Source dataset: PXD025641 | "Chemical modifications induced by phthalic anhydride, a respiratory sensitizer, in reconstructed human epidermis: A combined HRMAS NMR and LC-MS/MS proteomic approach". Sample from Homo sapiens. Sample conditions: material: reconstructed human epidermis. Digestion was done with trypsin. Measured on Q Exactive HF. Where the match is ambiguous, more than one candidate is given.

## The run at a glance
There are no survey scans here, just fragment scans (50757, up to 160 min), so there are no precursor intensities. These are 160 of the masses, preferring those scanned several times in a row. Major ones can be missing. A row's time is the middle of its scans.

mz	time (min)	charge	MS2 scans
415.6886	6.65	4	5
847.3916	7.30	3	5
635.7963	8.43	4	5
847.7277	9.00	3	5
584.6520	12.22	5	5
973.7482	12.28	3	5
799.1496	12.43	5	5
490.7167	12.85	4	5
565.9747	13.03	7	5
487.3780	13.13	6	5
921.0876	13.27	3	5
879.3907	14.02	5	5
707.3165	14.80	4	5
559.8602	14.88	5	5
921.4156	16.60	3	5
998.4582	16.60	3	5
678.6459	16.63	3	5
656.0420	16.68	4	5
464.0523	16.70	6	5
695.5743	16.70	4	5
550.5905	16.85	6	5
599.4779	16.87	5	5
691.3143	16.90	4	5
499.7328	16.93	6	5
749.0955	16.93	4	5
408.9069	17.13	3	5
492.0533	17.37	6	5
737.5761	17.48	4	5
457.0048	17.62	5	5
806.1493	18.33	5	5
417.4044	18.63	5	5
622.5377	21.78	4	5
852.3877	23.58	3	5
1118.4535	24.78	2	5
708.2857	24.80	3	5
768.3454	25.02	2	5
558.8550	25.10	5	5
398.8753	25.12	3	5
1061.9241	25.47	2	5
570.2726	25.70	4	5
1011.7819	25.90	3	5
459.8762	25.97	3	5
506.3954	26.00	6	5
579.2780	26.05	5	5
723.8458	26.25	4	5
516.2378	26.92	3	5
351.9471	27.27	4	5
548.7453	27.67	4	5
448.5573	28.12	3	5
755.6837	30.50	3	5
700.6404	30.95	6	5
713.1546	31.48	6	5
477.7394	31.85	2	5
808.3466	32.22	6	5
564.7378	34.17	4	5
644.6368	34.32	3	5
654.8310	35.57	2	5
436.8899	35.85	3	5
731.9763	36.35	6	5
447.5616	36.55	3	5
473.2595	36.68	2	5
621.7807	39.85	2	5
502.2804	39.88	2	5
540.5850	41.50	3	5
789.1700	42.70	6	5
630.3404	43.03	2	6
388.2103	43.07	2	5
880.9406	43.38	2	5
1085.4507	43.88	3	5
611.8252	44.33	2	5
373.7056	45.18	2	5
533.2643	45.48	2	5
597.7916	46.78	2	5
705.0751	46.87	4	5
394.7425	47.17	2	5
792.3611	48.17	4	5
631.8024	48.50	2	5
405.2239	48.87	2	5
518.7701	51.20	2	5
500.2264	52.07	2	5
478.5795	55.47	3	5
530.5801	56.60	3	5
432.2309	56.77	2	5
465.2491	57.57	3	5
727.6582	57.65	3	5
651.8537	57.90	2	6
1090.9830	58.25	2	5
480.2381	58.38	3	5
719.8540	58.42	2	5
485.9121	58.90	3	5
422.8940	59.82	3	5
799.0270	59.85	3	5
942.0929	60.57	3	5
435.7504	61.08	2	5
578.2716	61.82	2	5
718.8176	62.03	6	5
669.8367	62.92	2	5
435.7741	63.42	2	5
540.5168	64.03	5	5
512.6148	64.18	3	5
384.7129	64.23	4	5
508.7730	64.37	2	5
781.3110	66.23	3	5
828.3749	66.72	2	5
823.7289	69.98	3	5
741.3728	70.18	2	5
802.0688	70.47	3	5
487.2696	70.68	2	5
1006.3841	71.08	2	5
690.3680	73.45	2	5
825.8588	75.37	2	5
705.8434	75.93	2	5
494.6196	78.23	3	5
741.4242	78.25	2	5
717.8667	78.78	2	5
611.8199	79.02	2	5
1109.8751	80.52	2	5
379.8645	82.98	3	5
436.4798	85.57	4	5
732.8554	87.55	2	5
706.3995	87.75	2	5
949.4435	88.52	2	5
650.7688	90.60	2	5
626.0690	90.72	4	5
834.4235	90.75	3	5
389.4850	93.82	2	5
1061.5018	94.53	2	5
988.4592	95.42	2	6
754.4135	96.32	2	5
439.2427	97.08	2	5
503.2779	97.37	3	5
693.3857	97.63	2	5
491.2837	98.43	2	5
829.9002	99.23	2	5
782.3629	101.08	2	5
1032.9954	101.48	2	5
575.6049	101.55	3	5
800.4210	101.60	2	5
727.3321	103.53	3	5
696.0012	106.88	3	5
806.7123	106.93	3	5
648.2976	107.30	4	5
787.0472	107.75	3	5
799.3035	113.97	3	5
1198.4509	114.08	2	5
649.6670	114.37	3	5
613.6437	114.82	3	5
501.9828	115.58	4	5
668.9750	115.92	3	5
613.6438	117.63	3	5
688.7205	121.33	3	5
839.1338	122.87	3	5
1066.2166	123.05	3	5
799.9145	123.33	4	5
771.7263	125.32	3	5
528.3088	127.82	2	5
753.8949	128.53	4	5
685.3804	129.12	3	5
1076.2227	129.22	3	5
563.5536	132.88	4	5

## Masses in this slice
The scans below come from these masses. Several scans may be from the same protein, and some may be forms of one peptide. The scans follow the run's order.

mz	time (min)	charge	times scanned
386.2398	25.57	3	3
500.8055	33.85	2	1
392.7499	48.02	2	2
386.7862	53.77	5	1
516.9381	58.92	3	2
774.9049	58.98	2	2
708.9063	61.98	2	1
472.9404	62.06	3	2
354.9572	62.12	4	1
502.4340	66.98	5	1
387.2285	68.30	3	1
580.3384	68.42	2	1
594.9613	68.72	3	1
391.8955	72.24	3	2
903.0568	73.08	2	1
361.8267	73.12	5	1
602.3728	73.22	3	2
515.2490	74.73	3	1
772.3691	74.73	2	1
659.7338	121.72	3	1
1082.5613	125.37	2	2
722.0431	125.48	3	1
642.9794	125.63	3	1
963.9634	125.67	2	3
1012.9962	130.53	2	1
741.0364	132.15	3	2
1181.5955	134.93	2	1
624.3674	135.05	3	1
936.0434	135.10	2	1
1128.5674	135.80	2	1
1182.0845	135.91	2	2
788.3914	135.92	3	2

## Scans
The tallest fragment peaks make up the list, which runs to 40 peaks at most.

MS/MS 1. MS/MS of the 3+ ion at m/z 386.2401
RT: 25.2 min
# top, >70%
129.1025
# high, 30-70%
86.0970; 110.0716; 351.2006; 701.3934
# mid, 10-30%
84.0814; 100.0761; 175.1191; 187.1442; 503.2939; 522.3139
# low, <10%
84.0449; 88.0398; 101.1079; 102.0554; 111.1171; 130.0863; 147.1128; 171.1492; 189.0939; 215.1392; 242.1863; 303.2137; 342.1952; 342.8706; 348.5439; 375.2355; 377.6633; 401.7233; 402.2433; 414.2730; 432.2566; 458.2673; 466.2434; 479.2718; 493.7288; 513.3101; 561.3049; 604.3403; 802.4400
Best match: IKLTPTAEKR
P(correct): 99%
Annotation:
84.0449: immonium E-H2O
84.0814: immonium K-NH3
86.0970: immonium L/I
101.1079: immonium K
102.0554: immonium E
175.1191: y1
187.1442: LT-CO internal
215.1392: LT internal
242.1863: b2
303.2137: y2
342.1952: y6-H2O 2+
348.5439: y9 3+
351.2006: y6 2+
401.7233: y7 2+
432.2566: y3
458.2673: y8 2+
503.2939: y4
513.3101: y9-H2O 2+
522.3139: y9 2+
604.3403: y5
701.3934: y6
802.4400: y7

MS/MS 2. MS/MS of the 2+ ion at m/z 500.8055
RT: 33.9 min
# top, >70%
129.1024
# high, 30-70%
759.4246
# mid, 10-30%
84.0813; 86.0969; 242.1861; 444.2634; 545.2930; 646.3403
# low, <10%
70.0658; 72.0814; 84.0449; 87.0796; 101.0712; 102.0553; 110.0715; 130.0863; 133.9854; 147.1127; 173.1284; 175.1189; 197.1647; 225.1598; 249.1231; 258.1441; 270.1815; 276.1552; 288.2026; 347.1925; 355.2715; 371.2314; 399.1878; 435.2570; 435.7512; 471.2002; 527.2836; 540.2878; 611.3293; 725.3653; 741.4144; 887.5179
Against scan 1, this peptide measures about 156.10 Da lighter. Recurring here: scan 1's b2. Shifted by that mass: that scan's y2 to 147.1127 (y1 here), y3 to 276.1552 (y2 here), y4 to 347.1925 (y3 here), y6 to 545.2930 (y5 here), y7 to 646.3403 (y6 here).
Best match: IKLTPTAEK
P(correct): 99%
Annotation:
70.0658: immonium P
84.0449: immonium E-H2O
84.0813: immonium K-NH3
86.0969: immonium L/I
102.0553: immonium E
129.1024: y1-H2O
130.0863: y1-NH3
147.1127: y1
225.1598: b2-NH3
242.1861: b2
258.1441: y2-H2O
276.1552: y2
347.1925: y3
355.2715: b3
399.1878: PTAE internal
435.2570: y8-H2O 2+
435.7512: y8-NH3 2+
444.2634: y8 2+
527.2836: y5-H2O
545.2930: y5
646.3403: y6
741.4144: y7-H2O
759.4246: y7
887.5179: y8

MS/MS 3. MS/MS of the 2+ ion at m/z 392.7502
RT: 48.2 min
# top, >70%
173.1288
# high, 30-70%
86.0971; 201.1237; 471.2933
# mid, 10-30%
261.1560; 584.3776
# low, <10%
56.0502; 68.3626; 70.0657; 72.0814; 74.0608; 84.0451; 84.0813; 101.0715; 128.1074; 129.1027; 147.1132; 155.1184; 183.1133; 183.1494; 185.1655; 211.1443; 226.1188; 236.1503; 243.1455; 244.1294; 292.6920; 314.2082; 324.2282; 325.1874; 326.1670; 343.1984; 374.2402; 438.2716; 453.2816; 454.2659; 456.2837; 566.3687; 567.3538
Best match: TVIPINK
P(correct): 99%
Annotation:
70.0657: immonium P
72.0814: immonium V
74.0608: a1
84.0813: immonium K-NH3
86.0971: immonium L/I
129.1027: y1-H2O
147.1132: y1
173.1288: a2
183.1133: b2-H2O
183.1494: IP-CO internal
201.1237: b2
211.1443: IP internal
236.1503: y4 2+
243.1455: y2-H2O
244.1294: y2-NH3
261.1560: y2
292.6920: y5 2+
314.2082: b3
324.2282: IPI internal
325.1874: PIN internal
374.2402: y3
438.2716: IPIN internal
453.2816: y4-H2O
454.2659: y4-NH3
471.2933: y4
567.3538: y5-NH3
584.3776: y5

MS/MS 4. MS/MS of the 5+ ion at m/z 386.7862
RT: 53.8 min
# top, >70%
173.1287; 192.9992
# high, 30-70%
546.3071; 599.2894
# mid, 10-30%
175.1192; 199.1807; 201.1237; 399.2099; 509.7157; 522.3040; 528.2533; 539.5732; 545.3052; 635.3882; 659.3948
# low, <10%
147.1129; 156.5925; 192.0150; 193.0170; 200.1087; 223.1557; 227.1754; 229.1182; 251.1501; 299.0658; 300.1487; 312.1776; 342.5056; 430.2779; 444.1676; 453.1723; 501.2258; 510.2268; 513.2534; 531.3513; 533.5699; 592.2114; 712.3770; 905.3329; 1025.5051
Best match: SLLDSDHHPSEIAESHR
P(correct): 99%
Annotation:
156.5925: y2 2+
173.1287: a2
175.1192: y1
199.1807: LL-CO internal
200.1087: y3 2+
201.1237: b2
227.1754: LL internal
229.1182: LD internal
300.1487: y5 2+
312.1776: y2
342.5056: y9 3+
399.2099: y3
501.2258: y13 3+
513.2534: y9 2+
528.2533: y4
539.5732: y14 3+
599.2894: y5
712.3770: y6
1025.5051: y9

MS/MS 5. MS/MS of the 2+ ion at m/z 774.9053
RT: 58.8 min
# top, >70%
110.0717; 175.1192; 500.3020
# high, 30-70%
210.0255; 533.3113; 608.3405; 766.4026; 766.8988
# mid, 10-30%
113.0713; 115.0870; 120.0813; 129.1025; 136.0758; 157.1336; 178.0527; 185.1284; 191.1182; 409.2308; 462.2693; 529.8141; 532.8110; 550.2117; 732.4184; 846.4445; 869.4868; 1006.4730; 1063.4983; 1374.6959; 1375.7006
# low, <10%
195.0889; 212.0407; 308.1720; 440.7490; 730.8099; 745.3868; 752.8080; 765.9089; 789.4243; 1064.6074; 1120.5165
Best match: AFDTDIHALRPHR
P(correct): 90%
Annotation:
110.0717: immonium H
120.0813: immonium F
157.1336: AL-CO internal
175.1192: y1
185.1284: AL internal
191.1182: a2
409.2308: y3
500.3020: y8 2+
550.2117: b5
608.3405: y10 2+
869.4868: y7-NH3
1374.6959: b12
1375.7006: b12 isotope

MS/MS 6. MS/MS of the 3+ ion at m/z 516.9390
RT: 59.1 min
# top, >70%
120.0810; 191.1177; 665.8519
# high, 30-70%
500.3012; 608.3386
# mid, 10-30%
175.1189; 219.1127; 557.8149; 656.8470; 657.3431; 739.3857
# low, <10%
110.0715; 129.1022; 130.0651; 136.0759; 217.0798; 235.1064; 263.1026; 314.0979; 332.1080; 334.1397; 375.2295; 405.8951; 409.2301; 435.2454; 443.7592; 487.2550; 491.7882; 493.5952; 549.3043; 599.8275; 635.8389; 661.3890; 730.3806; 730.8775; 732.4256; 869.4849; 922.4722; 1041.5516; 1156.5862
The same neutral mass as scan 5, in a different charge state and at about the same time. Shared peaks include scan 5's y1, y3, y8 2+ and y10 2+.
Best match: AFDTDIHALRPHR
P(correct): 99%
Annotation:
110.0715: immonium H
120.0810: immonium F
175.1189: y1
191.1177: a2
217.0798: DT internal
219.1127: b2
235.1064: FD-CO internal
263.1026: FD internal
314.0979: DTD-H2O internal
332.1080: DTD internal
334.1397: b3
375.2295: y6 2+
405.8951: y10 3+
409.2301: y3
435.2454: y7-NH3 2+
443.7592: y7 2+
491.7882: y8-NH3 2+
500.3012: y8 2+
549.3043: y9-NH3 2+
557.8149: y9 2+
599.8275: y10-NH3 2+
608.3386: y10 2+
656.8470: y11-H2O 2+
657.3431: y11-NH3 2+
661.3890: y5-NH3
665.8519: y11 2+
730.3806: y12-H2O 2+
730.8775: y12-NH3 2+
732.4256: y6-NH3
739.3857: y12 2+
869.4849: y7-NH3

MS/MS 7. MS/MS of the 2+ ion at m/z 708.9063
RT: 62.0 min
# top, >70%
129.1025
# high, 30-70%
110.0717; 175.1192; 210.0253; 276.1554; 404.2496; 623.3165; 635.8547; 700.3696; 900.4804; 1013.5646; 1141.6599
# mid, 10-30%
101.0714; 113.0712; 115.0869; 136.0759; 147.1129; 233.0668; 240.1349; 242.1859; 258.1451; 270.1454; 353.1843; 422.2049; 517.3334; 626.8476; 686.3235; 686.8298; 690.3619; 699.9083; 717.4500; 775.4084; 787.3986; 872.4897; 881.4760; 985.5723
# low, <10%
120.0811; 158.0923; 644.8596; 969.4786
Best match: SREVIDSIIKEK
P(correct): 99%
Annotation:
129.1025: y1-H2O
147.1129: y1
242.1859: IK internal
258.1451: y2-H2O
276.1554: y2
404.2496: y3
517.3334: y4
626.8476: b11-H2O 2+
635.8547: b11 2+
699.9083: parent-H2O 2+
700.3696: b6
717.4500: y6
787.3986: b7
872.4897: a8
900.4804: b8
985.5723: a9
1013.5646: b9
1141.6599: b10

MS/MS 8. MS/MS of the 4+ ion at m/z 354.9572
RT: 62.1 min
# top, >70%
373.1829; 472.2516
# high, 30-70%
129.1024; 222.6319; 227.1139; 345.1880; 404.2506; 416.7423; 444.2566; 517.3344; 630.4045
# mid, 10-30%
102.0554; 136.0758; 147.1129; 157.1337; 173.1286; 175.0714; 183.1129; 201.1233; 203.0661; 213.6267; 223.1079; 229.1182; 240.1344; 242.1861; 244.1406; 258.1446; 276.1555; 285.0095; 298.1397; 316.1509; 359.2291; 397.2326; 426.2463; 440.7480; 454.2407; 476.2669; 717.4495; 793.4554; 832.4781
The same neutral mass as scan 7, at another charge and at about the same time. Recurring here: scan 7's y1, y2, y3, y4 and y6.
Best match: SREVIDSIIKEK
P(correct): 99%
Annotation:
102.0554: immonium E
129.1024: y1-H2O
147.1129: y1
173.1286: SI-CO internal
175.0714: DS-CO internal
183.1129: SI-H2O internal
201.1233: SI internal
203.0661: DS internal
227.1139: b2-NH3
229.1182: EV internal
242.1861: IK internal
244.1406: b2
258.1446: y2-H2O
276.1555: y2
298.1397: IDS-H2O internal
316.1509: IDS internal
345.1880: a3
359.2291: y6 2+
373.1829: b3
404.2506: y3
416.7423: y7 2+
444.2566: a4
454.2407: b4-H2O
472.2516: b4
517.3344: y4
717.4495: y6
832.4781: y7

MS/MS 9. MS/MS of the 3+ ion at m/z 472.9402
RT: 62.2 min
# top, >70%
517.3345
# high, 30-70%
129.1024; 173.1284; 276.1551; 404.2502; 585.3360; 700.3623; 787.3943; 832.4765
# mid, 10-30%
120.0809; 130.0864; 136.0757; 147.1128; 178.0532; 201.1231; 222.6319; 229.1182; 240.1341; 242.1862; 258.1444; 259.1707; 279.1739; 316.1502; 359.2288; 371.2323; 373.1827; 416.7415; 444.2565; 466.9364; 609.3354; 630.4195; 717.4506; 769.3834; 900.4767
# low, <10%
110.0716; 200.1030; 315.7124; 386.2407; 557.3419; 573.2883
The same neutral mass as scan 7, at another charge and at about the same time. The peaks in common include that scan's b6, b7, b8, y1, y2, y3, y4 and y6.
Best match: SREVIDSIIKEK
P(correct): 99%
Annotation:
129.1024: y1-H2O
130.0864: y1-NH3
147.1128: y1
173.1284: SI-CO internal
201.1231: SI internal
229.1182: EV internal
242.1862: IK internal
258.1444: y2-H2O
259.1707: y4 2+
276.1551: y2
315.7124: y5 2+
316.1502: IDS internal
359.2288: y6 2+
373.1827: b3
386.2407: y3-H2O
404.2502: y3
416.7415: y7 2+
466.9364: parent-H2O 3+
517.3345: y4
557.3419: a5
585.3360: b5
630.4195: y5
700.3623: b6
717.4506: y6
769.3834: b7-H2O
787.3943: b7
832.4765: y7
900.4767: b8

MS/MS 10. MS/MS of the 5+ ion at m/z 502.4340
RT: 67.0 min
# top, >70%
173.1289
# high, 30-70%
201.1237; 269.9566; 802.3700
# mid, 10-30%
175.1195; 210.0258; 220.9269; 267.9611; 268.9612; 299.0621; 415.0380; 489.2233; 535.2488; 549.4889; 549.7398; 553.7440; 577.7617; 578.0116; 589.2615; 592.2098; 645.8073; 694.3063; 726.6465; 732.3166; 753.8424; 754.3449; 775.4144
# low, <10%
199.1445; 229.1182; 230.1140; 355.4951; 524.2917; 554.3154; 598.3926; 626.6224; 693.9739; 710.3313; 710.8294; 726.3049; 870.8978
Relative to scan 4, the neutral mass is about 578.24 Da heavier. The peaks in common include that scan's b2 and y1. Shifted by that mass, divided by the ion's charge: scan 4's y3 2+ to 489.2233 (y7 2+ here), y5 2+ to 589.2615 (y9 2+ here), y9 2+ to 802.3700 (y13 2+ here), y9 3+ to 535.2488 (y13 3+ here), y13 3+ to 693.9739 (y17 3+ here).
Best match: SLLDSDHHPSEIAESHRFC[Carbamidomethyl]DR
P(correct): 99%
Annotation:
173.1289: a2
175.1195: y1
201.1237: b2
229.1182: LD internal
489.2233: y7 2+
535.2488: y13 3+
553.7440: y8 2+
589.2615: y9 2+
626.6224: y15 3+
645.8073: y10 2+
693.9739: y17 3+
694.3063: y17 3+ isotope
710.3313: y11 2+
710.8294: y11 2+ isotope
732.3166: y18 3+
753.8424: y12 2+
754.3449: y12 2+ isotope
802.3700: y13 2+
870.8978: y14 2+

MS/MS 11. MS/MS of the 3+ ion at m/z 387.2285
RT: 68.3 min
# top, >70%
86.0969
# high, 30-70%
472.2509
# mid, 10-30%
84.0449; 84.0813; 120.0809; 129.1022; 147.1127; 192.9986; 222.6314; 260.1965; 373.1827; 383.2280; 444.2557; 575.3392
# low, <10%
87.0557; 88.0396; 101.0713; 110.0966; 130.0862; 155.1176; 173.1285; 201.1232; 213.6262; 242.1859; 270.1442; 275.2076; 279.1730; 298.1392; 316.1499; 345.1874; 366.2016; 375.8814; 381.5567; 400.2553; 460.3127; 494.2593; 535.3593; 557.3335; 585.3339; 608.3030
Relative to scan 7, the neutral mass is about 257.13 Da lighter. Shared peaks include scan 7's y1. Moved by the same mass: scan 7's y4 to 260.1965 (y2 here), y6 to 460.3127 (y4 here).
Best match: SREVIDSIIK
P(correct): 99%
Annotation:
84.0449: immonium E-H2O
84.0813: immonium K-NH3
86.0969: immonium L/I
88.0396: immonium D
129.1022: y1-H2O
130.0862: y1-NH3
147.1127: y1
173.1285: SI-CO internal
201.1232: SI internal
242.1859: y2-H2O
260.1965: y2
298.1392: IDS-H2O internal
316.1499: IDS internal
345.1874: a3
373.1827: b3
444.2557: a4
460.3127: y4
472.2509: b4
557.3335: y5-H2O
575.3392: y5
585.3339: b5

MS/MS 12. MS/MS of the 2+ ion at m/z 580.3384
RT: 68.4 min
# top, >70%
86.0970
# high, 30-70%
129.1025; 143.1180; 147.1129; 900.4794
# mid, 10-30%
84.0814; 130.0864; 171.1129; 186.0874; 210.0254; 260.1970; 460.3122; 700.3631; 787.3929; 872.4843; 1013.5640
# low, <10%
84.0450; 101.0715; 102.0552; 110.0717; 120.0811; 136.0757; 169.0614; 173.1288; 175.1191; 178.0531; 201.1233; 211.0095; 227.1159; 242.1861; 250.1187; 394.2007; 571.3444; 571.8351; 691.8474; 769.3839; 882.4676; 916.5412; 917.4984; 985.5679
Same neutral mass as scan 11, at another charge and at about the same time. Recurring here: scan 11's y1, y2 and y4.
Best match: SREVIDSIIK
P(correct): 99%
Annotation:
84.0450: immonium E-H2O
84.0814: immonium K-NH3
86.0970: immonium L/I
102.0552: immonium E
129.1025: y1-H2O
130.0864: y1-NH3
147.1129: y1
173.1288: SI-CO internal
201.1233: SI internal
227.1159: b2-NH3
242.1861: y2-H2O
260.1970: y2
394.2007: b7 2+
460.3122: y4
700.3631: b6
769.3839: b7-H2O
787.3929: b7
872.4843: a8
882.4676: b8-H2O
900.4794: b8
916.5412: y8
985.5679: a9
1013.5640: b9

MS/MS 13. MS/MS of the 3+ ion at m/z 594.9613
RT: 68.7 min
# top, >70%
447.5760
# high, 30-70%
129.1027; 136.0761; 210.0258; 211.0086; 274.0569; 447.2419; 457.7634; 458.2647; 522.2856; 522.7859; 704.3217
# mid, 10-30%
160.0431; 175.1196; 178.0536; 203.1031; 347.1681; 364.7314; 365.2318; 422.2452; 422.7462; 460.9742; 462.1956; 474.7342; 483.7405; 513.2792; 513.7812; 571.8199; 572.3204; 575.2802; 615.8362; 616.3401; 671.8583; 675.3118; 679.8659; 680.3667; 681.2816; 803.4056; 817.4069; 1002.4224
Best match: YREPEKYIELDGDR
P(correct): 99%
Annotation:
136.0761: immonium Y
175.1196: y1
347.1681: y3
462.1956: y4
474.7342: b7-H2O 2+
483.7405: b7 2+
575.2802: y5
675.3118: b5
704.3217: y6
803.4056: b6
817.4069: y7

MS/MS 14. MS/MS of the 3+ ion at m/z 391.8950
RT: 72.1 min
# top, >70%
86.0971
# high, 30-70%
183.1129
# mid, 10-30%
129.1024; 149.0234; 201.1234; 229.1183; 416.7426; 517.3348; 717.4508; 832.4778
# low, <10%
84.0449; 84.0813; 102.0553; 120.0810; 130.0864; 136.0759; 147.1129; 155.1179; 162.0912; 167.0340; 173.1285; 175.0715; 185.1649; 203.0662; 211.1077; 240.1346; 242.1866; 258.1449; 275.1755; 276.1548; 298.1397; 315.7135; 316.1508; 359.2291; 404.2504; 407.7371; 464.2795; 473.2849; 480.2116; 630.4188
Compared with scan 7, the neutral mass is about 243.13 Da lighter. Shared peaks include that scan's y1, y2, y3, y4 and y6.
Best match: EVIDSIIKEK
P(correct): 99%
Annotation:
84.0449: immonium E-H2O
84.0813: immonium K-NH3
86.0971: immonium L/I
102.0553: a1
129.1024: y1-H2O
130.0864: y1-NH3
147.1129: y1
175.0715: DS-CO internal
201.1234: a2
203.0662: DS internal
211.1077: b2-H2O
229.1183: b2
242.1866: IK internal
258.1449: y2-H2O
276.1548: y2
298.1397: IDS-H2O internal
315.7135: y5 2+
316.1508: IDS internal
359.2291: y6 2+
404.2504: y3
407.7371: y7-H2O 2+
416.7426: y7 2+
464.2795: y8-H2O 2+
473.2849: y8 2+
517.3348: y4
630.4188: y5
717.4508: y6
832.4778: y7

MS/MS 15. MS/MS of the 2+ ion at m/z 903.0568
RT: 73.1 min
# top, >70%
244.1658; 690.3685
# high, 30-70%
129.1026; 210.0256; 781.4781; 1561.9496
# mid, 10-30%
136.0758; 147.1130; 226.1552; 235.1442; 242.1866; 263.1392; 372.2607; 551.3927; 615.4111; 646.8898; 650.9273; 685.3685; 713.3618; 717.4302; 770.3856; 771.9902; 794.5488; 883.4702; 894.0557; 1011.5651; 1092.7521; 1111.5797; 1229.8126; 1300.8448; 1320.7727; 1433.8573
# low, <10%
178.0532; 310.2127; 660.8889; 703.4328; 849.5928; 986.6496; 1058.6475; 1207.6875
Best match: YVLEAHGLKPVILKPK
P(correct): 99%
Annotation:
129.1026: y1-H2O
136.0758: immonium Y
147.1130: y1
226.1552: y2-H2O
235.1442: a2
242.1866: LK internal
244.1658: y2
263.1392: b2
310.2127: PVI internal
372.2607: y3
551.3927: PVILK internal
615.4111: y11 2+
650.9273: y12 2+
660.8889: b12 2+
685.3685: a6
713.3618: b6
717.4302: b13 2+
770.3856: b7
771.9902: y14 2+
781.4781: b14 2+
794.5488: y7
883.4702: b8
894.0557: parent-H2O 2+
1011.5651: b9
1092.7521: y10
1207.6875: b11
1229.8126: y11
1300.8448: y12
1320.7727: b12
1433.8573: b13
1561.9496: b14

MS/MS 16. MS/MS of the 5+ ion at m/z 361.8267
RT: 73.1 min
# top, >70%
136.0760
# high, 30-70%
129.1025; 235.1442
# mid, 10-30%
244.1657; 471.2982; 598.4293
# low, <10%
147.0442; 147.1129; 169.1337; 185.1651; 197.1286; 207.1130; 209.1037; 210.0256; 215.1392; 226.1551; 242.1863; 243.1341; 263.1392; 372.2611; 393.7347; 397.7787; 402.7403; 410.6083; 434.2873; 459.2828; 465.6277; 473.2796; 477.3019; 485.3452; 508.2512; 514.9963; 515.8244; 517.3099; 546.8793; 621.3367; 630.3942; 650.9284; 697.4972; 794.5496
Same neutral mass as scan 15, at another charge and at about the same time. Shared peaks include that scan's b2, y1, y2, y3, y7 and y12 2+.
Best match: YVLEAHGLKPVILKPK
P(correct): 99%
Annotation:
129.1025: y1-H2O
136.0760: immonium Y
147.1129: y1
169.1337: PV-CO internal
197.1286: PV internal
209.1037: AH internal
215.1392: LE-CO internal
226.1551: y2-H2O
235.1442: a2
242.1863: LK internal
243.1341: LE internal
244.1657: y2
263.1392: b2
372.2611: y3
397.7787: y7 2+
410.6083: y11 3+
434.2873: y12 3+
477.3019: y13 3+
485.3452: y4
514.9963: y14 3+
546.8793: y10 2+
598.4293: y5
650.9284: y12 2+
697.4972: y6
794.5496: y7

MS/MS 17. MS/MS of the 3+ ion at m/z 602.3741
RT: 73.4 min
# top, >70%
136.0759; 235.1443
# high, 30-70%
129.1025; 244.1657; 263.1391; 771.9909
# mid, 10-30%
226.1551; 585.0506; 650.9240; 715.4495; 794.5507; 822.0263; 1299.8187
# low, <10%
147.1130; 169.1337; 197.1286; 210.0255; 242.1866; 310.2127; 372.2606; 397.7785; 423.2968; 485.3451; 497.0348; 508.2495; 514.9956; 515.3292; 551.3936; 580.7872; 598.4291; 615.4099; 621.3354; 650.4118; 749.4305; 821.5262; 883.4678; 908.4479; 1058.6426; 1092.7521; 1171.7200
The same neutral mass as scan 15, at another charge and at about the same time. Shared peaks include scan 15's y1, y2, y3, y7, y10, y11 2+, y12 2+ and y14 2+.
Best match: YVLEAHGLKPVILKPK
P(correct): 99%
Annotation:
129.1025: y1-H2O
136.0759: immonium Y
147.1130: y1
169.1337: PV-CO internal
197.1286: PV internal
226.1551: y2-H2O
235.1443: a2
242.1866: LK internal
244.1657: y2
263.1391: b2
310.2127: PVI internal
372.2606: y3
397.7785: y7 2+
423.2968: PVIL internal
485.3451: y4
514.9956: y14 3+
515.3292: y14 3+ isotope
551.3936: PVILK internal
598.4291: y5
615.4099: y11 2+
650.9240: y12 2+
715.4495: y13 2+
771.9909: y14 2+
794.5507: y7
821.5262: y15 2+
822.0263: y15 2+ isotope
883.4678: b8
1092.7521: y10

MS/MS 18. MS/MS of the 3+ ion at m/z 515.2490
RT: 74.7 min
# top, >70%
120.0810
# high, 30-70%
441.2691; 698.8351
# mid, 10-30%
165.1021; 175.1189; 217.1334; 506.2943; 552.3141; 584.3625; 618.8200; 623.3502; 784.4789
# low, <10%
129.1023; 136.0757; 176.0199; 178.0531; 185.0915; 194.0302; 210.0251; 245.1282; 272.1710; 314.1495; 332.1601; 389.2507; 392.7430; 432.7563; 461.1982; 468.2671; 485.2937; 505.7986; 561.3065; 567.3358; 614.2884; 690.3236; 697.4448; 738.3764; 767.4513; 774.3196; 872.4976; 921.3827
Best match: FC[Carbamidomethyl]DRVQDAYTLR
P(correct): 99%
Annotation:
120.0810: immonium F
136.0757: immonium Y
175.1189: y1
389.2507: y3
461.1982: b7 2+
552.3141: y4
561.3065: y9 2+
618.8200: y10 2+
623.3502: y5
690.3236: y11-NH3 2+
698.8351: y11 2+
738.3764: y6
921.3827: b7

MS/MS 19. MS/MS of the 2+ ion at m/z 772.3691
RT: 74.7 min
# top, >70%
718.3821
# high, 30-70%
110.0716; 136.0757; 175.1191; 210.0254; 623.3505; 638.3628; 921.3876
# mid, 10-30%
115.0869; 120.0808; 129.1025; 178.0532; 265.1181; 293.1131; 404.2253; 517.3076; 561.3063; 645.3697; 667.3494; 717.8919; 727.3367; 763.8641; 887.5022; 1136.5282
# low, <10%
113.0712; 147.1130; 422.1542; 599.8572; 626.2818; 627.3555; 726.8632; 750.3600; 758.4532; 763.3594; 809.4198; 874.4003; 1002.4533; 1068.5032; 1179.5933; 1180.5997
Same neutral mass as scan 18, at another charge and at about the same time. The peaks in common include scan 18's b7, y1, y5 and y9 2+.
Best match: FC[Carbamidomethyl]DRVQDAYTLR
P(correct): 90%
Annotation:
120.0808: immonium F
136.0757: immonium Y
175.1191: y1
561.3063: y9 2+
623.3505: y5
763.3594: parent-H2O 2+
763.8641: parent-NH3 2+
921.3876: b7

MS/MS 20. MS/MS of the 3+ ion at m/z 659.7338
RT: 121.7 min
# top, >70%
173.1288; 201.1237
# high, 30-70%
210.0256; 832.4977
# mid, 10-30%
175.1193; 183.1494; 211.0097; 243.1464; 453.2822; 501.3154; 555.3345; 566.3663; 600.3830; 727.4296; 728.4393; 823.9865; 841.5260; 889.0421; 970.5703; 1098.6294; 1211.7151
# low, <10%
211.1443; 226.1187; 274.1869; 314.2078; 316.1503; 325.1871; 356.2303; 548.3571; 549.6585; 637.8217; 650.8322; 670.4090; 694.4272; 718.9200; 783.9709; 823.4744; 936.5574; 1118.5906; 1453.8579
Compared with scan 3, this peptide measures about 1192.69 Da heavier. The peaks in common include that scan's b2 and b3. Shifted by that mass, divided by the ion's charge: scan 3's y2 to 1453.8579 (y12 here), y4 2+ to 832.4977 (y14 2+ here), y5 2+ to 889.0421 (y15 2+ here).
Best match: TVIPINKLQELQVNLVR
P(correct): 99%
Annotation:
173.1288: a2
175.1193: y1
183.1494: IP-CO internal
201.1237: b2
211.1443: IP internal
243.1464: NK internal
274.1869: y2
314.2078: b3
325.1871: PIN internal
356.2303: INK internal
453.2822: PINK internal
501.3154: y4
555.3345: y14 3+
566.3663: PINKL internal
600.3830: y5
670.4090: y11 2+
694.4272: PINKLQ internal
718.9200: y12-NH3 2+
727.4296: y12 2+
728.4393: y6
783.9709: y13 2+
823.9865: y14-NH3 2+
832.4977: y14 2+
841.5260: y7
889.0421: y15 2+
970.5703: y8
1098.6294: y9
1211.7151: y10
1453.8579: y12

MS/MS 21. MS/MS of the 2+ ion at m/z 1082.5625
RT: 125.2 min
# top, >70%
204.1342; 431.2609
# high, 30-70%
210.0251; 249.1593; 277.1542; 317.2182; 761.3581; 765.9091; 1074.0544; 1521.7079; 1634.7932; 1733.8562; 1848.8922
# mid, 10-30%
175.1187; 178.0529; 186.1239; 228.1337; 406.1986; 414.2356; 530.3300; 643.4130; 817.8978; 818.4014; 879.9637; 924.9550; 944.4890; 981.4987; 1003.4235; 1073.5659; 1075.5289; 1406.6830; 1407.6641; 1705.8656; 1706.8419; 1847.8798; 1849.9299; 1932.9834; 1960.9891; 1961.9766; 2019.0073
Best match: YIELDGDRLTTEDLVNLGK
P(correct): 99%
Annotation:
186.1239: y2-H2O
204.1342: y2
228.1337: NL internal
249.1593: a2
277.1542: b2
317.2182: y3
406.1986: b3
414.2356: y4-NH3
431.2609: y4
530.3300: y5
643.4130: y6
761.3581: b13 2+
765.9091: y14 2+
817.8978: b14 2+
818.4014: b14 2+ isotope
879.9637: y16 2+
944.4890: y17 2+
1074.0544: parent-NH3 2+
1406.6830: b12
1521.7079: b13
1634.7932: b14
1705.8656: a15
1733.8562: b15
1932.9834: a17
1960.9891: b17
1961.9766: b17 isotope

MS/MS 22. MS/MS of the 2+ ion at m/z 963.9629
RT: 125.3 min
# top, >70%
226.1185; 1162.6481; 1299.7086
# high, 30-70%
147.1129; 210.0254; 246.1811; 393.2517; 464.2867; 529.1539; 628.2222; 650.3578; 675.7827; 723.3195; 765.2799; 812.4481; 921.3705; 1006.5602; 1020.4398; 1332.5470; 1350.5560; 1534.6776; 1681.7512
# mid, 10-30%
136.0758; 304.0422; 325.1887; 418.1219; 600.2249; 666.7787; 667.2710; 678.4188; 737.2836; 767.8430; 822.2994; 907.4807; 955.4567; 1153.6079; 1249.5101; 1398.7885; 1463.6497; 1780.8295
Best match: C[Pyro-carbamidomethyl]C[Carbamidomethyl]PQVHGVVNDTIAFVK
P(correct): 90%
Annotation:
147.1129: y1
226.1185: PQ internal
246.1811: y2
304.0422: b2
325.1887: PQV internal
393.2517: y3
464.2867: y4
529.1539: b4
600.2249: a5
628.2222: b5
650.3578: y12 2+
666.7787: b12-H2O 2+
667.2710: b12-NH3 2+
675.7827: b12 2+
678.4188: y6
723.3195: b13-H2O 2+
737.2836: a6
765.2799: b6
767.8430: b14 2+
812.4481: y15 2+
822.2994: b7
907.4807: y8
921.3705: b8
955.4567: parent-NH3 2+
1006.5602: y9
1020.4398: b9
1162.6481: y11
1249.5101: b11
1299.7086: y12
1332.5470: b12-H2O
1350.5560: b12
1463.6497: b13
1534.6776: b14
1681.7512: b15
1780.8295: b16

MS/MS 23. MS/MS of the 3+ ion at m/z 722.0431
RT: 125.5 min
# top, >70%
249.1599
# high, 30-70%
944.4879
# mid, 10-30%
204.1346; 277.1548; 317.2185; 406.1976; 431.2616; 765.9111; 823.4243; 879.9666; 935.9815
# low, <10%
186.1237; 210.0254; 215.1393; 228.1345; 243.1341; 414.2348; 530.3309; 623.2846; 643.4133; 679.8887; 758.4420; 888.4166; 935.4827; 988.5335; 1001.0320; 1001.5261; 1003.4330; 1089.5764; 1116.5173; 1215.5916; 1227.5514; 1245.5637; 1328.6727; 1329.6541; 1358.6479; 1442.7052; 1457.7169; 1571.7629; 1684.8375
Same neutral mass as scan 21, at another charge and at about the same time. The peaks in common include scan 21's y2, y3, y4, y5, y6, y14 2+, y16 2+ and y17 2+.
Best match: YIELDGDRLTTEDLVNLGK
P(correct): 99%
Annotation:
186.1237: y2-H2O
204.1346: y2
215.1393: LT internal
228.1345: NL internal
243.1341: IE internal
249.1599: a2
277.1548: b2
317.2185: y3
406.1976: b3
414.2348: y4-NH3
431.2616: y4
530.3309: y5
643.4133: y6
679.8887: y12 2+
758.4420: y7
765.9111: y14 2+
823.4243: y15 2+
879.9666: y16 2+
935.4827: y17-H2O 2+
935.9815: y17-NH3 2+
944.4879: y17 2+
988.5335: y9
1001.0320: y18 2+
1001.5261: y18 2+ isotope
1089.5764: y10

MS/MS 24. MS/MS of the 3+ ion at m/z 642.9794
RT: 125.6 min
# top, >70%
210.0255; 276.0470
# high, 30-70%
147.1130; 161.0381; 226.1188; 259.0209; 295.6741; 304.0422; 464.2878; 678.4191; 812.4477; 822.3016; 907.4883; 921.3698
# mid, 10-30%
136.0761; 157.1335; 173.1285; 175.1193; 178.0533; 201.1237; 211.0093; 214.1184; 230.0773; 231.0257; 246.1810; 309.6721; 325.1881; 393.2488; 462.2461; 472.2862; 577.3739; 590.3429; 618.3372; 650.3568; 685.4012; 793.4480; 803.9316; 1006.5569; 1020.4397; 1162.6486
Same neutral mass as scan 22, at another charge and at about the same time. A modification may sit on another residue here, which would move the fragments between the two sites. The peaks in common include scan 22's y2, y3, y4, y6, y8, y9, y11 and y12 2+.
Best match: C[Carbamidomethyl]C[Carbamidomethyl]PQ[Ammonia-loss]VHGVVNDTIAFVK
P(correct): 70%
Annotation:
147.1130: y1
246.1810: y2
393.2488: y3
464.2878: y4
577.3739: y5
650.3568: y12 2+
678.4191: y6
793.4480: y7
803.9316: y15 2+
822.3016: b7
907.4883: y8
921.3698: b8
1006.5569: y9
1020.4397: b9
1162.6486: y11

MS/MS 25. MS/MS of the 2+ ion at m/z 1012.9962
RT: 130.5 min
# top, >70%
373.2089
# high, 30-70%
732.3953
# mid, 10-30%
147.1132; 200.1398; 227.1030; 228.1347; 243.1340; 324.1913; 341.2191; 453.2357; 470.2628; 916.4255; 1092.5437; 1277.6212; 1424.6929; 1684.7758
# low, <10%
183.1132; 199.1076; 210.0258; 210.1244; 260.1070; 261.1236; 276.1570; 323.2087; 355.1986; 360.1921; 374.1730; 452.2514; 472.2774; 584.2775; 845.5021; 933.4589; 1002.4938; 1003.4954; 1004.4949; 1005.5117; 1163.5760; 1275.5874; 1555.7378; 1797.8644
Best match: QVIEMFNASC[Carbamidomethyl]LPYVPEK
P(correct): 99%
Annotation:
147.1132: y1
199.1076: PE-CO internal
200.1398: a2
210.1244: b2-H2O
227.1030: PE internal
228.1347: b2
243.1340: IE internal
261.1236: PY internal
276.1570: y2
323.2087: b3-H2O
324.1913: b3-NH3
341.2191: b3
355.1986: y3-H2O
360.1921: PYV internal
373.2089: y3
374.1730: IEM internal
452.2514: b4-H2O
453.2357: b4-NH3
470.2628: b4
472.2774: y4
584.2775: b5-NH3
732.3953: y6
916.4255: b8-NH3
933.4589: b8
1004.4949: parent-NH3 2+
1005.5117: y8
1092.5437: y9
1163.5760: y10
1275.5874: b11-H2O
1277.6212: y11
1424.6929: y12
1555.7378: y13
1684.7758: y14
1797.8644: y15

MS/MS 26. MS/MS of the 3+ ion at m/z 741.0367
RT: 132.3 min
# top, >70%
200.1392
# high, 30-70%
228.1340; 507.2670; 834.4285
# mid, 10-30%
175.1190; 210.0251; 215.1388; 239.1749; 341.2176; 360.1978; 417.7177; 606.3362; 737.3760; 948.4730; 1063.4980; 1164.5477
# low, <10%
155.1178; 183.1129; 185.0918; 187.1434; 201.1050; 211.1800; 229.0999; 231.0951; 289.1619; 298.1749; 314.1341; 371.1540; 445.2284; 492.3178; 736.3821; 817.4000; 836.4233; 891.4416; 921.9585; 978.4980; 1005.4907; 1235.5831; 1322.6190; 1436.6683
Best match: NIITTELNSATDNPMVFANR
P(correct): 99%
Annotation:
175.1190: y1
187.1434: IT-CO internal
200.1392: a2
201.1050: PM-CO internal
215.1388: IT internal
228.1340: b2
229.0999: PM internal
231.0951: TE internal
289.1619: y2
341.2176: b3
360.1978: y3
417.7177: y7 2+
445.2284: ITTE internal
507.2670: y4
606.3362: y5
737.3760: y6
817.4000: y7-NH3
834.4285: y7
948.4730: y8
1063.4980: y9
1164.5477: y10
1235.5831: y11
1322.6190: y12
1436.6683: y13

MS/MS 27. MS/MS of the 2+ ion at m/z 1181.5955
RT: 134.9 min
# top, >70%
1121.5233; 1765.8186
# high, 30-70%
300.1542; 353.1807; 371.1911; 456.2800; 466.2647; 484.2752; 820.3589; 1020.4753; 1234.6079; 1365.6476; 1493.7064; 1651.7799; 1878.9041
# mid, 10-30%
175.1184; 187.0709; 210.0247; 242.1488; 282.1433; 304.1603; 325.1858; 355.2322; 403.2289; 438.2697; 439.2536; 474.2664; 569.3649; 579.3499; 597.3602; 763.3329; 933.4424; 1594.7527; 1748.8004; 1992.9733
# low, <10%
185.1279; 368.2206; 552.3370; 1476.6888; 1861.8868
Best match: EGLALINGTQMITSLGC[Carbamidomethyl]EAVER
P(correct): 99%
Annotation:
175.1184: y1
185.1279: LA internal
187.0709: b2
242.1488: GLA internal
282.1433: b3-H2O
300.1542: b3
304.1603: y2
353.1807: b4-H2O
355.2322: GLAL internal
371.1911: b4
403.2289: y3
456.2800: a5
466.2647: b5-H2O
474.2664: y4
484.2752: b5
569.3649: a6
579.3499: b6-H2O
597.3602: b6
763.3329: y6
820.3589: y7
933.4424: y8
1020.4753: y9
1121.5233: y10
1234.6079: y11
1365.6476: y12
1476.6888: y13-NH3
1493.7064: y13
1594.7527: y14
1651.7799: y15
1748.8004: y16-NH3
1765.8186: y16
1861.8868: y17-NH3
1878.9041: y17

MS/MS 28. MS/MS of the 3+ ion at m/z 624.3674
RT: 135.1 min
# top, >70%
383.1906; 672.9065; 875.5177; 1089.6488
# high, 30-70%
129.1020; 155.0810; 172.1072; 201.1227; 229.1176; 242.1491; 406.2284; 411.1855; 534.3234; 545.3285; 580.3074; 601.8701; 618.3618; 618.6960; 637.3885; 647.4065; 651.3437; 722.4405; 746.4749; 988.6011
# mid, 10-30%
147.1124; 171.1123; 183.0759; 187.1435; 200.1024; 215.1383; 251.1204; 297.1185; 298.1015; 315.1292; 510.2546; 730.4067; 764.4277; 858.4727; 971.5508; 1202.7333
Best match: QADIVAALTLEVLKGTTK
P(correct): 99%
Annotation:
129.1020: y1-H2O
147.1124: y1
171.1123: VA internal
172.1072: a2
183.0759: b2-NH3
187.1435: LT-CO internal
200.1024: b2
201.1227: DI-CO internal
215.1383: LT internal
229.1176: DI internal
242.1491: VAA internal
297.1185: b3-H2O
298.1015: b3-NH3
315.1292: b3
406.2284: y4
411.1855: b4-NH3
510.2546: b5-NH3
534.3234: y5
545.3285: y10 2+
580.3074: b6-H2O
601.8701: y11 2+
618.3618: parent-H2O 3+
618.6960: parent-H2O 3+ isotope
637.3885: y12 2+
647.4065: y6
651.3437: b7-H2O
672.9065: y13 2+
722.4405: y14 2+
746.4749: y7
764.4277: b8-H2O
875.5177: y8
988.6011: y9
1089.6488: y10
1202.7333: y11

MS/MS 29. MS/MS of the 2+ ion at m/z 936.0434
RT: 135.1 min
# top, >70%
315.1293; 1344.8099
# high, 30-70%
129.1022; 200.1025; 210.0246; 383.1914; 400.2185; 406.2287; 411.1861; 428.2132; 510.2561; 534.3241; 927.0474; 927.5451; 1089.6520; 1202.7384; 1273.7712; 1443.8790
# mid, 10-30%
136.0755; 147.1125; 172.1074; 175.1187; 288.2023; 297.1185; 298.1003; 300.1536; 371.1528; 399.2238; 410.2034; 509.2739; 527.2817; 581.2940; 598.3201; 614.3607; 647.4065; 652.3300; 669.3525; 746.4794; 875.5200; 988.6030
The same neutral mass as scan 28, in a different charge state and at about the same time. Recurring here: scan 28's y4, y5, y6, y7, y8, y9, y10 and y11.
Best match: QADIVAALTLEVLKGTTK
P(correct): 99%
Annotation:
129.1022: y1-H2O
147.1125: y1
172.1074: a2
200.1025: b2
297.1185: b3-H2O
298.1003: b3-NH3
300.1536: ADI internal
315.1293: b3
399.2238: ADIV internal
400.2185: a4
406.2287: y4
410.2034: b4-H2O
411.1861: b4-NH3
428.2132: b4
509.2739: b5-H2O
510.2561: b5-NH3
527.2817: b5
534.3241: y5
581.2940: b6-NH3
598.3201: b6
647.4065: y6
652.3300: b7-NH3
669.3525: b7
746.4794: y7
875.5200: y8
927.0474: parent-H2O 2+
927.5451: parent-H2O 2+ isotope
988.6030: y9
1089.6520: y10
1202.7384: y11
1273.7712: y12
1344.8099: y13
1443.8790: y14

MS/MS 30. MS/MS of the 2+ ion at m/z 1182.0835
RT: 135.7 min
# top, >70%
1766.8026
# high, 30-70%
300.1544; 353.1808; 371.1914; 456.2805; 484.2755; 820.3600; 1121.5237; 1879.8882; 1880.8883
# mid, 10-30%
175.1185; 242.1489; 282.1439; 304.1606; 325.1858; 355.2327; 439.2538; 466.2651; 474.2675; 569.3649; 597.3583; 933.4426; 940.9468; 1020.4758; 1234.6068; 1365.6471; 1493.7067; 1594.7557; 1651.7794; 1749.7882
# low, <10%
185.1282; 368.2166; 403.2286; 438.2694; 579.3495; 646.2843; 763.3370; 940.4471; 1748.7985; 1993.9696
Against scan 27, the neutral mass is about 0.98 Da heavier. Recurring here: scan 27's y8, y9, y10, y11, y12, y13, y14 and y15. Shifted by that mass: scan 27's y16 to 1766.8026, y17 to 1879.8882.
Best match: EGLALIN[Deamidated]GTQMITSLGC[Carbamidomethyl]EAVER
P(correct): 99%
Annotation:
175.1185: y1
185.1282: LA internal
242.1489: GLA internal
282.1439: b3-H2O
300.1544: b3
304.1606: y2
353.1808: b4-H2O
355.2327: GLAL internal
371.1914: b4
403.2286: y3
456.2805: a5
466.2651: b5-H2O
474.2675: y4
484.2755: b5
569.3649: a6
579.3495: b6-H2O
597.3583: b6
763.3370: y6
820.3600: y7
933.4426: y8
940.4471: y17 2+
940.9468: y17 2+ isotope
1020.4758: y9
1121.5237: y10
1234.6068: y11
1365.6471: y12
1493.7067: y13
1594.7557: y14
1651.7794: y15
1748.7985: y16-H2O
1749.7882: y16-NH3
1766.8026: y16
1879.8882: y17
1880.8883: y17 isotope

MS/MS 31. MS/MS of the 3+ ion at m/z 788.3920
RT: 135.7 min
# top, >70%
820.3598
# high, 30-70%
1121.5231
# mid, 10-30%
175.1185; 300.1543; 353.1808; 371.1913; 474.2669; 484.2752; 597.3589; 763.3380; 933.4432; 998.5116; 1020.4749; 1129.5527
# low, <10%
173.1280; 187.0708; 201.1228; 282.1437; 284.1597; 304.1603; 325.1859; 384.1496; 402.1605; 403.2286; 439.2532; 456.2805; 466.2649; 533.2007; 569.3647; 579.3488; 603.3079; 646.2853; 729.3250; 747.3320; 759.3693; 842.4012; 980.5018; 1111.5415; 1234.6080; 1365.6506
Same neutral mass as scan 30, in a different charge state and at about the same time. Shared peaks include scan 30's y4, y6, y7, y8, y9, y10, y11 and y12.
Best match: EGLALIN[Deamidated]GTQMITSLGC[Carbamidomethyl]EAVER
P(correct): 90%
Annotation:
173.1280: SL-CO internal
175.1185: y1
187.0708: b2
201.1228: SL internal
282.1437: b3-H2O
300.1543: b3
304.1603: y2
353.1808: b4-H2O
371.1913: b4
402.1605: N[Deamidated]GTQ internal
403.2286: y3
456.2805: a5
466.2649: b5-H2O
474.2669: y4
484.2752: b5
569.3647: a6
579.3488: b6-H2O
597.3589: b6
603.3079: y5
763.3380: y6
820.3598: y7
933.4432: y8
980.5018: b10-H2O
998.5116: b10
1020.4749: y9
1111.5415: b11-H2O
1121.5231: y10
1129.5527: b11
1234.6080: y11
1365.6506: y12

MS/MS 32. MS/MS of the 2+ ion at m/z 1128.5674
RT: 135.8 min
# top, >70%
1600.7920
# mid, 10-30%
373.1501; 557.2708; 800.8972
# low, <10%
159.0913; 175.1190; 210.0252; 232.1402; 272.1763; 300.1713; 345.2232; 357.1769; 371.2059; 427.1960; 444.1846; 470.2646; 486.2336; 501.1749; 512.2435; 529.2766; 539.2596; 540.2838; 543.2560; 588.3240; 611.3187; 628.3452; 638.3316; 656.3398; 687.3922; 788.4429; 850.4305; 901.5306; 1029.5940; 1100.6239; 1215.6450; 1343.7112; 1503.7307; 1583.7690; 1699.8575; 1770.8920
Best match: GEWLAVPC[Carbamidomethyl]QDAQLTVGWLGR
P(correct): 99%
Annotation:
159.0913: immonium W
175.1190: y1
232.1402: y2
272.1763: WL-CO internal
300.1713: WL internal
345.2232: y3
371.2059: WLA internal
373.1501: b3
486.2336: b4
501.1749: PC[Carbamidomethyl]QD internal
529.2766: a5
539.2596: b5-H2O
557.2708: b5
588.3240: y5
628.3452: a6
638.3316: b6-H2O
656.3398: b6
687.3922: y6
788.4429: y7
800.8972: y14 2+
850.4305: y15 2+
901.5306: y8
1100.6239: y10
1215.6450: y11
1343.7112: y12
1503.7307: y13
1583.7690: y14-NH3
1600.7920: y14
1699.8575: y15
1770.8920: y16

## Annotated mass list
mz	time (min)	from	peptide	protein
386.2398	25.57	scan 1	IKLTPTAEKR	HAL
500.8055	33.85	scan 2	IKLTPTAEK	HAL
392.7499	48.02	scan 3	TVIPINK	HAL
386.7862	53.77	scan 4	SLLDSDHHPSEIAESHR	HAL
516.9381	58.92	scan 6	AFDTDIHALRPHR	HAL
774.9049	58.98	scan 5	AFDTDIHALRPHR	HAL
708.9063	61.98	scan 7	SREVIDSIIKEK	HAL
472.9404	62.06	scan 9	SREVIDSIIKEK	HAL
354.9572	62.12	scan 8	SREVIDSIIKEK	HAL
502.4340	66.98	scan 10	SLLDSDHHPSEIAESHRFC[Carbamidomethyl]DR	HAL
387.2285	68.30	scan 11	SREVIDSIIK	HAL
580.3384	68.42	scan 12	SREVIDSIIK	HAL
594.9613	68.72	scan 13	YREPEKYIELDGDR	HAL
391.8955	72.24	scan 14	EVIDSIIKEK	HAL
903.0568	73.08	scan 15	YVLEAHGLKPVILKPK	HAL
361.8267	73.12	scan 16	YVLEAHGLKPVILKPK	HAL
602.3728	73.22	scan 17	YVLEAHGLKPVILKPK	HAL
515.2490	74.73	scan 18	FC[Carbamidomethyl]DRVQDAYTLR	HAL
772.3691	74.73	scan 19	FC[Carbamidomethyl]DRVQDAYTLR	HAL
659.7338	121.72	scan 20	TVIPINKLQELQVNLVR	HAL
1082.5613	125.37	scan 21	YIELDGDRLTTEDLVNLGK	HAL
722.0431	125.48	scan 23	YIELDGDRLTTEDLVNLGK	HAL
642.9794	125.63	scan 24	C[Carbamidomethyl]C[Carbamidomethyl]PQ[Ammonia-loss]VHGVVNDTIAFVK (uncertain)	HAL, if the peptide is right
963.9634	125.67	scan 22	C[Pyro-carbamidomethyl]C[Carbamidomethyl]PQVHGVVNDTIAFVK	HAL
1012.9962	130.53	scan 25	QVIEMFNASC[Carbamidomethyl]LPYVPEK	HAL
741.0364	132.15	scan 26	NIITTELNSATDNPMVFANR	HAL
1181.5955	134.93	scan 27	EGLALINGTQMITSLGC[Carbamidomethyl]EAVER	HAL
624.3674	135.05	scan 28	QADIVAALTLEVLKGTTK	HAL
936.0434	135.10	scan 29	QADIVAALTLEVLKGTTK	HAL
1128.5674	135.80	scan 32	GEWLAVPC[Carbamidomethyl]QDAQLTVGWLGR	HAL
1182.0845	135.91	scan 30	EGLALIN[Deamidated]GTQMITSLGC[Carbamidomethyl]EAVER	HAL
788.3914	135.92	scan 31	EGLALIN[Deamidated]GTQMITSLGC[Carbamidomethyl]EAVER	HAL

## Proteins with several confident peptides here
- Scans 1, 2, 3, 4, 5, 6, 7, 8, 9, 10, 11, 12, 13, 14, 15, 16, 17, 18, 19, 20, 21, 22, 23, 25, 26, 27, 28, 29, 30, 31 and 32: 20 peptides of Histidine ammonia-lyase (HAL, P42357). These scans cover residues 10-29, 107-131, 136-145, 149-160, 176-192, 232-248, 285-322, 329-359 and 370-435 of its 657 residues. Scan 24 may belong here too.